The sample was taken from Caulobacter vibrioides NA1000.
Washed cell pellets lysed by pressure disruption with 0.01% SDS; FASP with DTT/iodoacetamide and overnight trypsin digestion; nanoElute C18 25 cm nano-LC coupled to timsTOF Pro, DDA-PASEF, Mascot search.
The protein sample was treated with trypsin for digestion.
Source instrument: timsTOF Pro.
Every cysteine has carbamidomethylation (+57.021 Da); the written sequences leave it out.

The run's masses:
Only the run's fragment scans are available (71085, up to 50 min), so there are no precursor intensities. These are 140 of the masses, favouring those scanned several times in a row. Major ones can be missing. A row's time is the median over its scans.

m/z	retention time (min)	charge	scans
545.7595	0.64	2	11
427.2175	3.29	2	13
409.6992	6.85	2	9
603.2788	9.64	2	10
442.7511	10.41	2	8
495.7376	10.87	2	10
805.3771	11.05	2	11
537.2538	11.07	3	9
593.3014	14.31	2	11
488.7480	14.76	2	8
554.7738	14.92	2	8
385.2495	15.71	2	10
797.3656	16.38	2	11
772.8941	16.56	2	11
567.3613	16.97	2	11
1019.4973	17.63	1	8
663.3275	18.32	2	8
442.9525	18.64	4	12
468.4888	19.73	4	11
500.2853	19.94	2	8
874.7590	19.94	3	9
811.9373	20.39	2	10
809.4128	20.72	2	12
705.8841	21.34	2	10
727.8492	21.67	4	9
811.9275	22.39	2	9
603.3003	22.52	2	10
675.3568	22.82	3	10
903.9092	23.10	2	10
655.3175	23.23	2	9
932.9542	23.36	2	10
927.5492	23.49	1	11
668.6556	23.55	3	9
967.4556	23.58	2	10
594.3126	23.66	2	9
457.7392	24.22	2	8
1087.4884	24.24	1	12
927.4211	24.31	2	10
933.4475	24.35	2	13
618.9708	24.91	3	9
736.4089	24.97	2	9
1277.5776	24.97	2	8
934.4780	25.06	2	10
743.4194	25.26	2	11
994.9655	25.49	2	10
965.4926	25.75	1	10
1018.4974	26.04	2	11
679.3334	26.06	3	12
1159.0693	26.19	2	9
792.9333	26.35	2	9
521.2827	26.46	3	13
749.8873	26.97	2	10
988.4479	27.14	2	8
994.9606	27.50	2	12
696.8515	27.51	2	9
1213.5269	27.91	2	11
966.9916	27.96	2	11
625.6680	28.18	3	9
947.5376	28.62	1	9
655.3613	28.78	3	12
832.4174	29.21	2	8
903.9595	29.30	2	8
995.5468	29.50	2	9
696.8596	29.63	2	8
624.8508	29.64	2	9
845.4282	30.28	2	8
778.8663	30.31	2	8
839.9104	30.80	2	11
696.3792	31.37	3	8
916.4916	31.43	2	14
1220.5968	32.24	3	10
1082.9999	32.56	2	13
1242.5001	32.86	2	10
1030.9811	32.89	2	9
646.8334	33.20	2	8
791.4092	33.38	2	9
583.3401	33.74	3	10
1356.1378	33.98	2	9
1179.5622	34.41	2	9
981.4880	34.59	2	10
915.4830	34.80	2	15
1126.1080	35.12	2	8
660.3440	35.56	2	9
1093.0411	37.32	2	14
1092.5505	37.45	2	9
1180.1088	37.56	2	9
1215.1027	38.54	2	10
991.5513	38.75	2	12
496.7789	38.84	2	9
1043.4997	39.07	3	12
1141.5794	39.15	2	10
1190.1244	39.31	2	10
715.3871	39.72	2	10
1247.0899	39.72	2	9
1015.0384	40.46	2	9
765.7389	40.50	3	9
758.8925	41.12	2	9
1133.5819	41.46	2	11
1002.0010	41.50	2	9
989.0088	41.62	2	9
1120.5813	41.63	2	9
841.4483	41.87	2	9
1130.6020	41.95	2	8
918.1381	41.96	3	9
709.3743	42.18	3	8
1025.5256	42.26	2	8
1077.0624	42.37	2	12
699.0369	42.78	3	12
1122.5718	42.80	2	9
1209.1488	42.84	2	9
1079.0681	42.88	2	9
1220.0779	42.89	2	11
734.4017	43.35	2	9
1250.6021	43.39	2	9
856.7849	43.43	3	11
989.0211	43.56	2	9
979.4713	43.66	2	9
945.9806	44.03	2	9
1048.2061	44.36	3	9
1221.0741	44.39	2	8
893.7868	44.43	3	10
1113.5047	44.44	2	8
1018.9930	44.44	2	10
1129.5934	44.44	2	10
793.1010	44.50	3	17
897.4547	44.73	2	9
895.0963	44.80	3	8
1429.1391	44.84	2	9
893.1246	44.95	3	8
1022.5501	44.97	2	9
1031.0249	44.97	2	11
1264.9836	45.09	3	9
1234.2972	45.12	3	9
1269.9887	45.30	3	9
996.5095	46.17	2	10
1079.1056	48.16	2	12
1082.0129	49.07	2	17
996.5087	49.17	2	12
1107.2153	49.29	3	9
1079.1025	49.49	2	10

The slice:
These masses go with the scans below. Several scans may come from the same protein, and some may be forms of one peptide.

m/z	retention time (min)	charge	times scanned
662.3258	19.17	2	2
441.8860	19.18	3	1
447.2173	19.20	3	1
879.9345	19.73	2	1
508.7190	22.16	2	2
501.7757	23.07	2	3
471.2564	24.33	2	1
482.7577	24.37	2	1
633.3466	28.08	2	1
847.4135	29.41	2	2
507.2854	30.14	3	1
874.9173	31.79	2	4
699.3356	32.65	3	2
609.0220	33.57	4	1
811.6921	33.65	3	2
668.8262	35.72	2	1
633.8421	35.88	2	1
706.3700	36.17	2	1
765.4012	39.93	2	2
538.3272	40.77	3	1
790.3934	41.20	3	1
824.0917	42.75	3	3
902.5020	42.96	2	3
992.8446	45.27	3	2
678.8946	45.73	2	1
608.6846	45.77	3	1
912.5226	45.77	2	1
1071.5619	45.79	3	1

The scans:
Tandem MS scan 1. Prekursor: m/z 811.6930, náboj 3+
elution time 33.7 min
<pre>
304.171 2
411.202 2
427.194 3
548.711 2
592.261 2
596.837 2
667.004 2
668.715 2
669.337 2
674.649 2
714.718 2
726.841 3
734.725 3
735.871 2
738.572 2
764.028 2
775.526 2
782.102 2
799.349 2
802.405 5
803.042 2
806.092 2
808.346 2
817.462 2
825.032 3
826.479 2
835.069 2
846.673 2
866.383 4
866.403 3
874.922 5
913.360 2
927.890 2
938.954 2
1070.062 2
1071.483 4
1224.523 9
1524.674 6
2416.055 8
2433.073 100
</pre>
Proposed peptide: GSFYHHHDDKDALVAECFER
Confidence: 0.90
Interpreted peaks: 669.34 [y11^2]; 726.84 [y12^2]; 1071.48 [y17^2]; 592.26 [b5]; 866.38 [b7]; 548.71 [b9^2]; 1224.52 [b10]; 2433.07 [parent]

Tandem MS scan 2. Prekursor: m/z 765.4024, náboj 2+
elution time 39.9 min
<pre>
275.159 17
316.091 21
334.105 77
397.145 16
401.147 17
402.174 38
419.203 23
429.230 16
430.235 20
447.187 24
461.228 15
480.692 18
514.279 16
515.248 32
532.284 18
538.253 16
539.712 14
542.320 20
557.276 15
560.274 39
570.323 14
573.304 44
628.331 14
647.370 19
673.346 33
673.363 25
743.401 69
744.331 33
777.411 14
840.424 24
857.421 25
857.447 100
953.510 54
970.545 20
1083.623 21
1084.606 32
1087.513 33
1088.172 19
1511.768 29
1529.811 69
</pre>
Proposed peptide: MSDILLNGLPTAER
Confidence: 0.90
Interpreted peaks: 573.30 [y5]; 743.40 [y7]; 857.45 [y8]; 429.23 [y8^2]; 970.55 [y9]; 1083.62 [y10]; 542.32 [y10^2]; 334.11 [b3]; 447.19 [b4]; 560.27 [b5]; 673.36 [b6]; 840.42 [y8-17]; 953.51 [y9-17]; 647.37 [y12-18^2]; 316.09 [b3-18]; 532.28 [a5]; 1529.81 [parent]

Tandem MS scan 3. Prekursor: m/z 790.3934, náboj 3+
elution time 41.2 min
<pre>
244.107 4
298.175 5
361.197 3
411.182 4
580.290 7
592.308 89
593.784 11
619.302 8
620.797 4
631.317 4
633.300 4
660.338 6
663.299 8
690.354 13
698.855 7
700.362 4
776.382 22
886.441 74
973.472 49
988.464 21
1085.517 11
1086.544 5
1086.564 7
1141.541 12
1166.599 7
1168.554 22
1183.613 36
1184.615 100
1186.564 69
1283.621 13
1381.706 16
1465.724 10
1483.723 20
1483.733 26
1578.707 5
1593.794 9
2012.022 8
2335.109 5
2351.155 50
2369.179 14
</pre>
Proposed peptide: GWNPHALPDPTPLSPEGLEWR
Confidence: 0.99
Interpreted peaks: 361.20 [y2]; 660.34 [y5]; 886.44 [y7]; 973.47 [y8]; 1086.56 [y9]; 1183.61 [y10]; 592.31 [y10^2]; 1381.71 [y12]; 1593.79 [y14]; 2012.02 [y18]; 244.11 [b2]; 663.30 [b6]; 776.38 [b7]; 988.46 [b9]; 1085.52 [b10]; 1186.56 [b11]; 593.78 [b11^2]; 1283.62 [b12]; 698.86 [b13^2]; 1483.73 [b14]; 1168.55 [b11-18]; 633.30 [b12-18^2]; 1465.72 [b14-18]; 2369.18 [parent]; 298.18 [PLS internal]; 631.32 [PHALPD internal]

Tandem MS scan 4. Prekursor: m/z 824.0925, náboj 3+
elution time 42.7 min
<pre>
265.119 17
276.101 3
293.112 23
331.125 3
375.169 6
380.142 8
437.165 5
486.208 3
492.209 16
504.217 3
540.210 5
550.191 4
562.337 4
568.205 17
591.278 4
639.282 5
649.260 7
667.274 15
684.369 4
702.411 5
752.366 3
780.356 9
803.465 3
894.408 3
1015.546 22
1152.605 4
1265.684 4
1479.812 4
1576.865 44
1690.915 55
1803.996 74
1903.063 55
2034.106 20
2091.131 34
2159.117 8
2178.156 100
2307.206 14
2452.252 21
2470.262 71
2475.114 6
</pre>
Proposed peptide: YESGMVINPLTIHPDTTLAEIR
Confidence: 0.99
Interpreted peaks: 702.41 [y6]; 803.47 [y7]; 1015.55 [y9]; 1152.61 [y10]; 1265.68 [y11]; 1479.81 [y13]; 1576.87 [y14]; 1690.92 [y15]; 1804.00 [y16]; 1903.06 [y17]; 2034.11 [y18]; 2091.13 [y19]; 2178.16 [y20]; 2307.21 [y21]; 293.11 [b2]; 380.14 [b3]; 437.17 [b4]; 568.21 [b5]; 667.27 [b6]; 780.36 [b7]; 894.41 [b8]; 550.19 [b5-18]; 649.26 [b6-18]; 265.12 [a2]; 540.21 [a5]; 639.28 [a6]; 752.37 [a7]; 2470.26 [parent]; 276.10 [SGM internal]; 375.17 [SGMV internal]; 562.34 [PLTIH internal]

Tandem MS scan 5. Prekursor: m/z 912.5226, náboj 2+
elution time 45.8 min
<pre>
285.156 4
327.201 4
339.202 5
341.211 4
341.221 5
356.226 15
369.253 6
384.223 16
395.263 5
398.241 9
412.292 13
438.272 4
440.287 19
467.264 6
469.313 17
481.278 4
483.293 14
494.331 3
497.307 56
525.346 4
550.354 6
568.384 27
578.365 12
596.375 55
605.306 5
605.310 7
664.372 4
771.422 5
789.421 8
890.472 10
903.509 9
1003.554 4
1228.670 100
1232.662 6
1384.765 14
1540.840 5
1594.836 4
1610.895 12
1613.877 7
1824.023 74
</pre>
Proposed peptide: IVAGVGVPQLTAIMEAVR
Confidence: 0.99
Interpreted peaks: 605.31 [y5]; 789.42 [y7]; 890.47 [y8]; 1003.55 [y9]; 1228.67 [y11]; 664.37 [y12^2]; 1384.77 [y13]; 1540.84 [y15]; 341.22 [b4]; 440.29 [b5]; 497.31 [b6]; 596.38 [b7]; 771.42 [y7-18]; 1594.84 [y16-17]; 578.37 [b7-18]; 412.29 [a5]; 469.31 [a6]; 568.38 [a7]; 903.51 [parent-18^2]; 285.16 [AGVG internal]; 327.20 [VAGV internal]; 339.20 [PQL internal]; 438.27 [VPQL internal]

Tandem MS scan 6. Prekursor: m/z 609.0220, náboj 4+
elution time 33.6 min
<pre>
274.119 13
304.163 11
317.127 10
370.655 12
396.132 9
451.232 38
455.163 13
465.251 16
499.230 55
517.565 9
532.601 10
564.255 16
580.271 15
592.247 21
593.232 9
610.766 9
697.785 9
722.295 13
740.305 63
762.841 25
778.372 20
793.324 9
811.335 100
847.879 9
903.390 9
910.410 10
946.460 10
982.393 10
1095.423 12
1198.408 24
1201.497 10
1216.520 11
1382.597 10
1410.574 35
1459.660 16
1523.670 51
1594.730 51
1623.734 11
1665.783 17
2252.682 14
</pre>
Proposed peptide: GSFYHHHDDKDALVAECFER
Confidence: 0.90
Interpreted peaks: 304.16 [y2]; 451.23 [y3]; 740.31 [y5]; 370.66 [y5^2]; 811.34 [y6]; 910.41 [y7]; 592.25 [b5]; 1410.57 [b12]; 1523.67 [b13]; 722.30 [y5-18]; 793.32 [y6-18]; 274.12 [b3-18]; 903.39 [b16-17^2]; 564.26 [a5]; 1382.60 [a12]

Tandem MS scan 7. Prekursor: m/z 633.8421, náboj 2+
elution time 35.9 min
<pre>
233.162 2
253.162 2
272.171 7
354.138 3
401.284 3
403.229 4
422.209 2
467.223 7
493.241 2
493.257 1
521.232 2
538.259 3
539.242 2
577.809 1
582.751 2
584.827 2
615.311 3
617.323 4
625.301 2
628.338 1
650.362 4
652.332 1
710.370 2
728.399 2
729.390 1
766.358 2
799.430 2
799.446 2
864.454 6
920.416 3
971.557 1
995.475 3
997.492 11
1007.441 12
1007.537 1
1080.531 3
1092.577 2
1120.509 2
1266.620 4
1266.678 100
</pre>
Proposed peptide: LRPPADVDLDR
Confidence: 0.65
Interpreted peaks: 403.23 [y3]; 617.32 [y5]; 997.49 [y9]; 650.36 [b6]; 864.45 [b8]; 1092.58 [b10]; 253.16 [b2-17]; 1266.68 [parent]

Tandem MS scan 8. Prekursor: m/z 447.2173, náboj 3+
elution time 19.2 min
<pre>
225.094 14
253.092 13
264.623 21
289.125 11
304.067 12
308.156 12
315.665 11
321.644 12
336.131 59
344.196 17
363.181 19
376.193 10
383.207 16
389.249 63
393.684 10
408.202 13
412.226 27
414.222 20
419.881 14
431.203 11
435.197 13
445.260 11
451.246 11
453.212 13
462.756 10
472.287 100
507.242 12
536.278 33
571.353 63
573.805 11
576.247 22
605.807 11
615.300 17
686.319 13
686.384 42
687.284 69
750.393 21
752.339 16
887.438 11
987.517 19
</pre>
Proposed peptide: ESHVHDVM[Oxidation]ITR
Confidence: 0.99
Interpreted peaks: 389.25 [y3]; 536.28 [y4]; 750.39 [y6]; 887.44 [y7]; 605.81 [y10^2]; 453.21 [b4]; 472.29 [y4-64]; 571.35 [y5-64]; 686.38 [y6-64]; 573.81 [y10-64^2]; 336.13 [b3-18]; 435.20 [b4-18]; 687.28 [b6-18]; 393.68 [b7-18^2]

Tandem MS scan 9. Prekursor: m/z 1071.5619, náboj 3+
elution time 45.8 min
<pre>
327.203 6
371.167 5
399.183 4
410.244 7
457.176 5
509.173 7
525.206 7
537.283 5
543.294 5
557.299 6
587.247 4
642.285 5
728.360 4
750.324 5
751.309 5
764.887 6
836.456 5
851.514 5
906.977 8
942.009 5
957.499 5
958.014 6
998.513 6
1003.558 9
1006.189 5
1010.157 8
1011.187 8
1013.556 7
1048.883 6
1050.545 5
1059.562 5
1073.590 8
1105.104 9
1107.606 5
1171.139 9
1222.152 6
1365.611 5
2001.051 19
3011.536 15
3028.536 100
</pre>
Proposed peptide: ALPTDSWTQLVSTAAGLTSYQLSEHGPLLR
Confidence: 0.60
Interpreted peaks: 906.98 [y17^2]; 957.50 [y18^2]; 2001.05 [y19]; 1050.55 [y20^2]; 1171.14 [y22^2]; 3028.54 [y28]; 1003.56 [y9-18]; 3011.54 [y28-17]; 587.25 [PTDSW internal]

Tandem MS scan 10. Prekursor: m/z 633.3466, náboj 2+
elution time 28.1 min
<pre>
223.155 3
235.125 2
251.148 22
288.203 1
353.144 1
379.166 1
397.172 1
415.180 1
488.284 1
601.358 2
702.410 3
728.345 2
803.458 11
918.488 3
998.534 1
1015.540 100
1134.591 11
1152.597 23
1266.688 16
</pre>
Relative to scan 4, this peptide measures about 1204.58 Da lighter. Shared peaks include that scan's y6, y7, y9 and y10.
Proposed peptide: IHPDTTLAEIR
Confidence: 0.99
Interpreted peaks: 288.20 [y2]; 488.28 [y4]; 601.36 [y5]; 702.41 [y6]; 803.46 [y7]; 918.49 [y8]; 1015.54 [y9]; 1152.60 [y10]; 251.15 [b2]; 1134.59 [y10-18]; 223.16 [a2]; 415.18 [PDTT internal]

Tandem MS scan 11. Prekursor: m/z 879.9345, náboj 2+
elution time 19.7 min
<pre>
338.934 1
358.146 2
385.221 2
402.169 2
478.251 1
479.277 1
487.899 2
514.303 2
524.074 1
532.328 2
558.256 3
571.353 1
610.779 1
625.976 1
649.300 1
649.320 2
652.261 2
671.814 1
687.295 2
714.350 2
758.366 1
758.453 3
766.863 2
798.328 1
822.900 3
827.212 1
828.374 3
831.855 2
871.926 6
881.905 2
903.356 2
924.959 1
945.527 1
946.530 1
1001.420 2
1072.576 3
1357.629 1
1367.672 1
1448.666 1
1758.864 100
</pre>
Proposed peptide: NLSNEEQADQVREVK
Confidence: 0.90
Interpreted peaks: 758.45 [y6]; 1072.58 [y9]; 558.26 [b5]; 687.30 [b6]; 1001.42 [b9]; 514.30 [y4-17]; 798.33 [b7-17]; 1758.86 [parent]

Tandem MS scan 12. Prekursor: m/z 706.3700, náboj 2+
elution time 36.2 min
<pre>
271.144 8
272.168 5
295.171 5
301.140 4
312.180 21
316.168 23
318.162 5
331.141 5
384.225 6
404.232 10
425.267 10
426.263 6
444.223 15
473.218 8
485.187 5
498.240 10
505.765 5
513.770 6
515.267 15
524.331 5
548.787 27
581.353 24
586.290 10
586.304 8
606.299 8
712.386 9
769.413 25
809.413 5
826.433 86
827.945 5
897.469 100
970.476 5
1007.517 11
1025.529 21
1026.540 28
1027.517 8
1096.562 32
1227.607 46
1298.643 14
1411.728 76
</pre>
Proposed peptide: IAMAQAGGMGVLHR
Confidence: 0.99
Interpreted peaks: 312.18 [y2]; 425.27 [y3]; 524.33 [y4]; 581.35 [y5]; 712.39 [y6]; 769.41 [y7]; 826.43 [y8]; 897.47 [y9]; 1025.53 [y10]; 1096.56 [y11]; 548.79 [y11^2]; 1227.61 [y12]; 1298.64 [y13]; 316.17 [b3]; 515.27 [b5]; 586.30 [b6]; 809.41 [y8-17]; 498.24 [b5-17]; 1411.73 [parent]; 331.14 [MAQ internal]

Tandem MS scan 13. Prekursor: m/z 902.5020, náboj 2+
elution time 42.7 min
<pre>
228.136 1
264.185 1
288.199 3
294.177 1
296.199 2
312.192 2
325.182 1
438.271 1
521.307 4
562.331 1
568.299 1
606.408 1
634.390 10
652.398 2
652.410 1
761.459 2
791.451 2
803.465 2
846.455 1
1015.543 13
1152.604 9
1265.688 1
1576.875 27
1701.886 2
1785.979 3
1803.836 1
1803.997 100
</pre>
Against scan 10, the neutral mass is about 538.31 Da heavier. Recurring here: that scan's y2, y7, y9 and y10.
Proposed peptide: INPLTIHPDTTLAEIR
Confidence: 0.99
Interpreted peaks: 288.20 [y2]; 803.47 [y7]; 1015.54 [y9]; 1152.60 [y10]; 1265.69 [y11]; 1576.88 [y14]; 228.14 [b2]; 325.18 [b3]; 438.27 [b4]; 652.40 [b6]; 568.30 [y10-17^2]; 521.31 [b5-18]; 634.39 [b6-18]; 1804.00 [parent]; 312.19 [PLT internal]

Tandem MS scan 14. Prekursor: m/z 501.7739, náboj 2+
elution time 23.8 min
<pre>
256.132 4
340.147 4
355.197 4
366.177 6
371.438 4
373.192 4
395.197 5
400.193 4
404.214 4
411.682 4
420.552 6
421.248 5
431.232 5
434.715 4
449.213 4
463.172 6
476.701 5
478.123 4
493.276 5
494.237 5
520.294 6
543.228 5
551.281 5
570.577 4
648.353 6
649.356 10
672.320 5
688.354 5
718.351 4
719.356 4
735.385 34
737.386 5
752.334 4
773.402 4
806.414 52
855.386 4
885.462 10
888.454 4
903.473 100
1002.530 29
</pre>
Proposed peptide: VPASQLMTR
Confidence: 0.99
Interpreted peaks: 520.29 [y4]; 648.35 [y5]; 735.39 [y6]; 806.41 [y7]; 903.47 [y8]; 355.20 [b4]; 718.35 [y6-17]; 395.20 [y7-17^2]; 885.46 [y8-18]; 256.13 [PAS internal]; 373.19 [QLM internal]

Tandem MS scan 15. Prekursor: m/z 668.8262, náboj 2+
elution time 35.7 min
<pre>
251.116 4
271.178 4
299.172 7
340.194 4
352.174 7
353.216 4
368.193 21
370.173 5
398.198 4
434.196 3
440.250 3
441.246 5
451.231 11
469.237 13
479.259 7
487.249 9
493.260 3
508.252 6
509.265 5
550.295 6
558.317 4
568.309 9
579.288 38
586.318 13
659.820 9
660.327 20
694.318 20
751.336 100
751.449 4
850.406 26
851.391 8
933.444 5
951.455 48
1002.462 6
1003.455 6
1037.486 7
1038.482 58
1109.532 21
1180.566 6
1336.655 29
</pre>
Proposed peptide: VGAASTVGDAGFER
Confidence: 0.99
Interpreted peaks: 451.23 [y3]; 508.25 [y4]; 579.29 [y5]; 694.32 [y6]; 751.34 [y7]; 850.41 [y8]; 951.46 [y9]; 1038.48 [y10]; 1109.53 [y11]; 1180.57 [y12]; 299.17 [b4]; 487.25 [b6]; 586.32 [b7]; 434.20 [y3-17]; 933.44 [y9-18]; 368.19 [b5-18]; 469.24 [b6-18]; 568.31 [b7-18]; 271.18 [a4]; 659.82 [parent-18^2]; 660.33 [parent-17^2]; 1336.66 [parent]

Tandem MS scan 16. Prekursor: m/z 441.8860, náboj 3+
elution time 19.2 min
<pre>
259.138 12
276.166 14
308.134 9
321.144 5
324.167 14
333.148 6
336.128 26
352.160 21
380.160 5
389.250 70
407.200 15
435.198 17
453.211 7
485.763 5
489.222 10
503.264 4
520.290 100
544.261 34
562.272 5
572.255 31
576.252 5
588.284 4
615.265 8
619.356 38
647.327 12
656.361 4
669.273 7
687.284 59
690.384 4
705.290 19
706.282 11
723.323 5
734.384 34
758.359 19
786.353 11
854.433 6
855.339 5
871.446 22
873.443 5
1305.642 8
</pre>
Compared with scan 8, the neutral mass is about 15.99 Da lighter. Recurring here: scan 8's b4 and y3. Shifted by that mass: scan 8's y4 to 520.29, y6 to 734.38, y7 to 871.45.
Proposed peptide: ESHVHDVMITR
Confidence: 0.99
Interpreted peaks: 276.17 [y2]; 389.25 [y3]; 520.29 [y4]; 619.36 [y5]; 734.38 [y6]; 871.45 [y7]; 485.76 [y8^2]; 453.21 [b4]; 705.29 [b6]; 259.14 [y2-17]; 503.26 [y4-17]; 336.13 [b3-18]; 435.20 [b4-18]; 572.26 [b5-18]; 687.28 [b6-18]; 786.35 [b7-18]; 324.17 [SHV internal]; 352.16 [VHD internal]; 489.22 [HVHD internal]

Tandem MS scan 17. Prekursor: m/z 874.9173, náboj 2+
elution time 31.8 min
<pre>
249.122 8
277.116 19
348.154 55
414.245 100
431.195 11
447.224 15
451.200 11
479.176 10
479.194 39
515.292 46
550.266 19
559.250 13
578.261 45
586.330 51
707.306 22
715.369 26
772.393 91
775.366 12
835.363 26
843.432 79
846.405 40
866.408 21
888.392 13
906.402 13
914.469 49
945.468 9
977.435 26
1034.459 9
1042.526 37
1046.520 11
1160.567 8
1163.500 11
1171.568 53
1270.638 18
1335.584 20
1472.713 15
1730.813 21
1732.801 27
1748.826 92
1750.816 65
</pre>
Proposed peptide: FEAMVEQAAGEATPAAR
Confidence: 0.99
Interpreted peaks: 414.25 [y4]; 515.29 [y5]; 586.33 [y6]; 715.37 [y7]; 772.39 [y8]; 843.43 [y9]; 914.47 [y10]; 1042.53 [y11]; 1171.57 [y12]; 1270.64 [y13]; 1472.71 [y15]; 277.12 [b2]; 348.15 [b3]; 479.19 [b4]; 578.26 [b5]; 707.31 [b6]; 835.36 [b7]; 906.40 [b8]; 977.44 [b9]; 1034.46 [b10]; 1163.50 [b11]; 1335.58 [b13]; 888.39 [b8-18]; 249.12 [a2]; 451.20 [a4]; 550.27 [a5]; 866.41 [parent-17^2]; 1748.83 [parent]; 431.20 [EAMV internal]

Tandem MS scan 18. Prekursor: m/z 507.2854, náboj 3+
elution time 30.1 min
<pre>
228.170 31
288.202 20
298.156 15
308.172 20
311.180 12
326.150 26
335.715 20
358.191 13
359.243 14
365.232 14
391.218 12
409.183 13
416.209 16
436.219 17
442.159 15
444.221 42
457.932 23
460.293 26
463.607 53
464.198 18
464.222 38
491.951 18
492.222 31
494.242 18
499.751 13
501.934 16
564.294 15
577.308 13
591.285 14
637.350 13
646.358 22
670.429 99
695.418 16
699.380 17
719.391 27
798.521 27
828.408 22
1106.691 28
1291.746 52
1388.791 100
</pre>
Proposed peptide: MPDAAHVKPLTALR
Confidence: 0.99
Interpreted peaks: 288.20 [y2]; 359.24 [y3]; 460.29 [y4]; 670.43 [y6]; 335.72 [y6^2]; 798.52 [y7]; 1291.75 [y12]; 1388.79 [y13]; 463.61 [y13^3]; 308.17 [AHV internal]; 365.23 [HVK internal]; 492.22 [PDAAH internal]; 591.29 [PDAAHV internal]

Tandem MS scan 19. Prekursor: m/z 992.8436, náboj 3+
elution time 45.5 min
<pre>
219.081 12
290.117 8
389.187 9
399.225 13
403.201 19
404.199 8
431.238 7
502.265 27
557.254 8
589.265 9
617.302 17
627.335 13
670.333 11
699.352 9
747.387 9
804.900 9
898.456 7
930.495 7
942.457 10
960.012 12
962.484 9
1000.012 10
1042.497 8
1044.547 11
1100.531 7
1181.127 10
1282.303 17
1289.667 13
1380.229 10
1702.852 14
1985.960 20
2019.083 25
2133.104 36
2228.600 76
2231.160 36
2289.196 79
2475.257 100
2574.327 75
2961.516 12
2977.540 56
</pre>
Proposed peptide: SMALVDAGVDVVVIDTAHGHSSQVAAAVTR
Confidence: 0.90
Interpreted peaks: 960.01 [y19^2]; 2133.10 [y21]; 2289.20 [y23]; 2475.26 [y25]; 2574.33 [y26]; 219.08 [b2]; 290.12 [b3]; 403.20 [b4]; 502.27 [b5]; 617.30 [b6]; 1702.85 [y17-18]; 399.23 [ALVD internal]

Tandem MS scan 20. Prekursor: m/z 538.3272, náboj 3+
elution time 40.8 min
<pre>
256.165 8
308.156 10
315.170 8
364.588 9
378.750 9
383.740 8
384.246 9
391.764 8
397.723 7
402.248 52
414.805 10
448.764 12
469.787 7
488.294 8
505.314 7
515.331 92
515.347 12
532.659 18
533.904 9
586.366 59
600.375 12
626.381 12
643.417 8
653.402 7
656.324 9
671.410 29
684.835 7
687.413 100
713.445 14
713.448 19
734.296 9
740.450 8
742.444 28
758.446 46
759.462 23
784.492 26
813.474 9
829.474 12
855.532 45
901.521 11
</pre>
Proposed peptide: KKETILAAATAILNR
Confidence: 0.99
Interpreted peaks: 402.25 [y3]; 515.33 [y4]; 586.37 [y5]; 687.41 [y6]; 758.45 [y7]; 829.47 [y8]; 600.38 [b5]; 713.45 [b6]; 784.49 [b7]; 855.53 [b8]; 740.45 [y7-18]; 383.74 [b7-18^2]; 505.31 [b10-18^2]; 532.66 [parent-17^3]; 256.17 [LAA internal]

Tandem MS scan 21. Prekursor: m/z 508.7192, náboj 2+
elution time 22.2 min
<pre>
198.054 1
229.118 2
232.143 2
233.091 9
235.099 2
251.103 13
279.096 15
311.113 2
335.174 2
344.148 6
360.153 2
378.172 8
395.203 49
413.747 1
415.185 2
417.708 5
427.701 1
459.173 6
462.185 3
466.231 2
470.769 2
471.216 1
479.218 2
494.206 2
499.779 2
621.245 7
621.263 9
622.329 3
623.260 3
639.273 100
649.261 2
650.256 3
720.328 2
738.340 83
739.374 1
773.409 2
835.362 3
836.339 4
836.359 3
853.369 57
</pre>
Proposed peptide: YDVEDYGR
Confidence: 0.99
Interpreted peaks: 232.14 [y2]; 395.20 [y3]; 639.27 [y5]; 738.34 [y6]; 853.37 [y7]; 279.10 [b2]; 621.26 [y5-18]; 720.33 [y6-18]; 835.36 [y7-18]; 836.34 [y7-17]; 360.15 [b3-18]; 251.10 [a2]; 229.12 [VE internal]; 459.17 [DVED internal]; 836.36 [y7-18 isotope]

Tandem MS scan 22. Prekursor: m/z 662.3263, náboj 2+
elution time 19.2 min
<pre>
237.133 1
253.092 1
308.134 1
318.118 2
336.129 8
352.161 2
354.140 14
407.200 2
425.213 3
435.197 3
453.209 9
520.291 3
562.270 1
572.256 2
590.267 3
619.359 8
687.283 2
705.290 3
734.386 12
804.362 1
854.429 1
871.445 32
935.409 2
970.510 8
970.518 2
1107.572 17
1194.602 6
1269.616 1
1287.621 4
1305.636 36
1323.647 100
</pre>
The same neutral mass as scan 16, at another charge and at about the same time. Shared peaks include scan 16's b4, b6, y4, y5, y6 and y7.
Proposed peptide: ESHVHDVMITR
Confidence: 0.99
Interpreted peaks: 520.29 [y4]; 619.36 [y5]; 734.39 [y6]; 871.45 [y7]; 970.51 [y8]; 1107.57 [y9]; 1194.60 [y10]; 354.14 [b3]; 453.21 [b4]; 590.27 [b5]; 705.29 [b6]; 804.36 [b7]; 935.41 [b8]; 336.13 [b3-18]; 435.20 [b4-18]; 572.26 [b5-18]; 687.28 [b6-18]; 425.21 [a4]; 562.27 [a5]; 1323.65 [parent]; 237.13 [HV internal]; 253.09 [HD internal]; 352.16 [VHD internal]

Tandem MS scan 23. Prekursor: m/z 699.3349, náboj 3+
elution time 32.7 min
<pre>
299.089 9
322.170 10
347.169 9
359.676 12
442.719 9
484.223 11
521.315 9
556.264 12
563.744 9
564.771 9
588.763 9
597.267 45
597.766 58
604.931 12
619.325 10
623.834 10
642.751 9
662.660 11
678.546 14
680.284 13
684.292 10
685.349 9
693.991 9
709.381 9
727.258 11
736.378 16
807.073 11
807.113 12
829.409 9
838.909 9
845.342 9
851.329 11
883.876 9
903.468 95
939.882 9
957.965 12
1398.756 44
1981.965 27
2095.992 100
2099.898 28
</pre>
Proposed peptide: DMRFEGDDKVPASQLMTR
Confidence: 0.60
Interpreted peaks: 903.47 [y8]; 851.33 [b7]; 597.27 [b10^2]; 359.68 [y6-17^2]; 838.91 [y15-17^2]; 588.76 [b10-17^2]; 2095.99 [parent]; 597.77 [b10^2 isotope]

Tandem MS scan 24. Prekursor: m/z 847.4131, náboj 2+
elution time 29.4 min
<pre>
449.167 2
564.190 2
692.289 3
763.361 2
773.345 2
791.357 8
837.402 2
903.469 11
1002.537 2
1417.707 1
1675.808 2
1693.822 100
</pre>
Proposed peptide: FEGDDKVPASQLMTR
Confidence: 0.90
Interpreted peaks: 903.47 [y8]; 1002.54 [y9]; 1417.71 [y13]; 449.17 [b4]; 564.19 [b5]; 692.29 [b6]; 791.36 [b7]; 773.35 [b7-18]; 763.36 [a7]; 1693.82 [parent]

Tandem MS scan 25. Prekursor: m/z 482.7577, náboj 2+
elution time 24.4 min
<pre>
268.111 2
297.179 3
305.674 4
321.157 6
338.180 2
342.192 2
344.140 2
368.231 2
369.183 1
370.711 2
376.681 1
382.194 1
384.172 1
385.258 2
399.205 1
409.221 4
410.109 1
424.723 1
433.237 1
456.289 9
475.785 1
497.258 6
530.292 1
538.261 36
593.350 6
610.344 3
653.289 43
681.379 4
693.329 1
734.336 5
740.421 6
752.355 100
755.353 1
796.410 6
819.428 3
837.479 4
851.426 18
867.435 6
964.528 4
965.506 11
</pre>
Proposed peptide: IVVDEAYR
Confidence: 0.99
Interpreted peaks: 338.18 [y2]; 409.22 [y3]; 538.26 [y4]; 653.29 [y5]; 752.36 [y6]; 376.68 [y6^2]; 851.43 [y7]; 321.16 [y2-17]

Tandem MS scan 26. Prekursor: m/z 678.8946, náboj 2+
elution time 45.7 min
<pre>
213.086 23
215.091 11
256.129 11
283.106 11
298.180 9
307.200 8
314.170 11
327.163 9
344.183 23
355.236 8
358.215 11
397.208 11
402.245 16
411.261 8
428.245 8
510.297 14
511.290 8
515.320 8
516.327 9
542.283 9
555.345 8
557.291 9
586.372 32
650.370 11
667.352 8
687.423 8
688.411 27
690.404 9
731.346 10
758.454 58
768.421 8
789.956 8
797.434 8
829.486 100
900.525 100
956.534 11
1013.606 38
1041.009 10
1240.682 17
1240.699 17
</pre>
Compared with scan 20, the neutral mass is about 256.19 Da lighter. The peaks in common include that scan's y3, y5, y6, y7 and y8. Shifted by that mass: scan 20's b5 to 344.18 (b3 here).
Proposed peptide: ETILAAATAILNR
Confidence: 0.99
Interpreted peaks: 402.25 [y3]; 586.37 [y5]; 687.42 [y6]; 758.45 [y7]; 829.49 [y8]; 900.53 [y9]; 1013.61 [y10]; 344.18 [b3]; 555.35 [y11-17^2]; 213.09 [b2-18]; 510.30 [b5-18]

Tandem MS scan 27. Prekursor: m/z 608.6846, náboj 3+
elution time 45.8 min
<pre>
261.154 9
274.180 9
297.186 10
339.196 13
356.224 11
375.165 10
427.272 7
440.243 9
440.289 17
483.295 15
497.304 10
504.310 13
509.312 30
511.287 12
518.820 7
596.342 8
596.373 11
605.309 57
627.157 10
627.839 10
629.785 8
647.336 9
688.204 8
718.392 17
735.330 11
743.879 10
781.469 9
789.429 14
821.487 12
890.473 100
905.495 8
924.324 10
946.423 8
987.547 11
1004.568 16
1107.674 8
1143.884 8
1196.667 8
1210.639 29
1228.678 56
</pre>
The same neutral mass as scan 5, in a different charge state and at about the same time. Shared peaks include scan 5's b5, b6, b7, y5, y7, y8 and y11.
Proposed peptide: IVAGVGVPQLTAIMEAVR
Confidence: 0.90
Interpreted peaks: 605.31 [y5]; 718.39 [y6]; 789.43 [y7]; 890.47 [y8]; 1228.68 [y11]; 440.29 [b5]; 497.30 [b6]; 596.37 [b7]; 821.49 [b9]; 1210.64 [y11-18]; 511.29 [PQLTA internal]

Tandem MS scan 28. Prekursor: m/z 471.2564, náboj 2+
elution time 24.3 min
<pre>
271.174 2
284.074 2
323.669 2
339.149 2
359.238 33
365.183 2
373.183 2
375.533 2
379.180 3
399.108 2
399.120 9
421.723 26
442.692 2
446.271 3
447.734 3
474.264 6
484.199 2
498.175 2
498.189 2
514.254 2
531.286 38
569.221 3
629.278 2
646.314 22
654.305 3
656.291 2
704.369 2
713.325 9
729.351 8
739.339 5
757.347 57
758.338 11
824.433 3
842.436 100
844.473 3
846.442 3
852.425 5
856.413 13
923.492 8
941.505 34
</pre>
Proposed peptide: VLT[Dehydrated]DGDALR
Confidence: 0.90
Interpreted peaks: 359.24 [y3]; 474.26 [y4]; 531.29 [y5]; 646.31 [y6]; 729.35 [y7]; 365.18 [y7^2]; 842.44 [y8]; 421.72 [y8^2]; 654.31 [b7]; 271.17 [y2-17]; 514.25 [y5-17]; 629.28 [y6-17]; 824.43 [y8-18]; 941.51 [parent]

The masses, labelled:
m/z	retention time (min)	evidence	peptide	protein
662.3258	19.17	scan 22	ESHVHDVMITR	guaB
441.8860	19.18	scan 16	ESHVHDVMITR	guaB
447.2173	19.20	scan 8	ESHVHDVM[Oxidation]ITR	guaB
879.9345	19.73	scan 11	NLSNEEQADQVREVK	guaB
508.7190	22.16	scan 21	YDVEDYGR	TetR-family transcriptional regulator (A0A0H3CCR9)
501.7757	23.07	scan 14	VPASQLMTR	guaB
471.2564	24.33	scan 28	VLT[Dehydrated]DGDALR	Nucleotidyltransferase family protein (A0A0H3C7D9)
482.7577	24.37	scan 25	IVVDEAYR	guaB
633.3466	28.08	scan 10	IHPDTTLAEIR	guaB
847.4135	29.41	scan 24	FEGDDKVPASQLMTR	guaB
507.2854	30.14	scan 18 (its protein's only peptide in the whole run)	MPDAAHVKPLTALR	O-antigen acetylase (A0A0H3C538) (rests on one peptide)
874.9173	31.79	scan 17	FEAMVEQAAGEATPAAR	TetR-family transcriptional regulator (A0A0H3CCR9)
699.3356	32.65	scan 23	DMRFEGDDKVPASQLMTR (uncertain)	guaB, if the peptide is right
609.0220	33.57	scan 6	GSFYHHHDDKDALVAECFER	TetR-family transcriptional regulator (A0A0H3CCR9)
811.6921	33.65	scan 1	GSFYHHHDDKDALVAECFER	TetR-family transcriptional regulator (A0A0H3CCR9)
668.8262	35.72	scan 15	VGAASTVGDAGFER	guaB
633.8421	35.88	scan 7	LRPPADVDLDR (uncertain)	Ribosomal-protein-alanine acetyltransferase (A0A0H3C6J1), if the peptide is right
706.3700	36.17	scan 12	IAMAQAGGMGVLHR	guaB
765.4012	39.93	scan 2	MSDILLNGLPTAER	TetR-family transcriptional regulator (A0A0H3CCR9)
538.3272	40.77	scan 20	KKETILAAATAILNR	TetR-family transcriptional regulator (A0A0H3CCR9)
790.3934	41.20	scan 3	GWNPHALPDPTPLSPEGLEWR	TetR-family transcriptional regulator (A0A0H3CCR9)
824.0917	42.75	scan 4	YESGMVINPLTIHPDTTLAEIR	guaB
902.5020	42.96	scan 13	INPLTIHPDTTLAEIR	guaB
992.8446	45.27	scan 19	SMALVDAGVDVVVIDTAHGHSSQVAAAVTR	guaB
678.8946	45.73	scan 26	ETILAAATAILNR	TetR-family transcriptional regulator (A0A0H3CCR9)
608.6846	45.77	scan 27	IVAGVGVPQLTAIMEAVR	guaB
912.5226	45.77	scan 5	IVAGVGVPQLTAIMEAVR	guaB
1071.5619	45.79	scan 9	ALPTDSWTQLVSTAAGLTSYQLSEHGPLLR (uncertain)	TetR-family transcriptional regulator (A0A0H3CCR9), if the peptide is right

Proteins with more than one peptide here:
- Scans 1, 2, 3, 6, 17, 20, 21 and 26: 7 peptides of TetR-family transcriptional regulator (CCNA_03296, A0A0H3CCR9). These scans cover residues 20-34, 78-94, 183-190, 195-229 and 262-281 of its 411 residues. Scan 9 may belong here too.
- Scans 4, 5, 8, 10, 11, 12, 13, 14, 15, 16, 19, 22, 24, 25 and 27: 12 peptides of Inosine-5'-monophosphate dehydrogenase (guaB, A0A0H3C768). These scans cover residues 57-85, 87-108, 140-154, 182-189, 218-261, 307-324 and 468-478 of its 487 residues. Scan 23 may belong here too.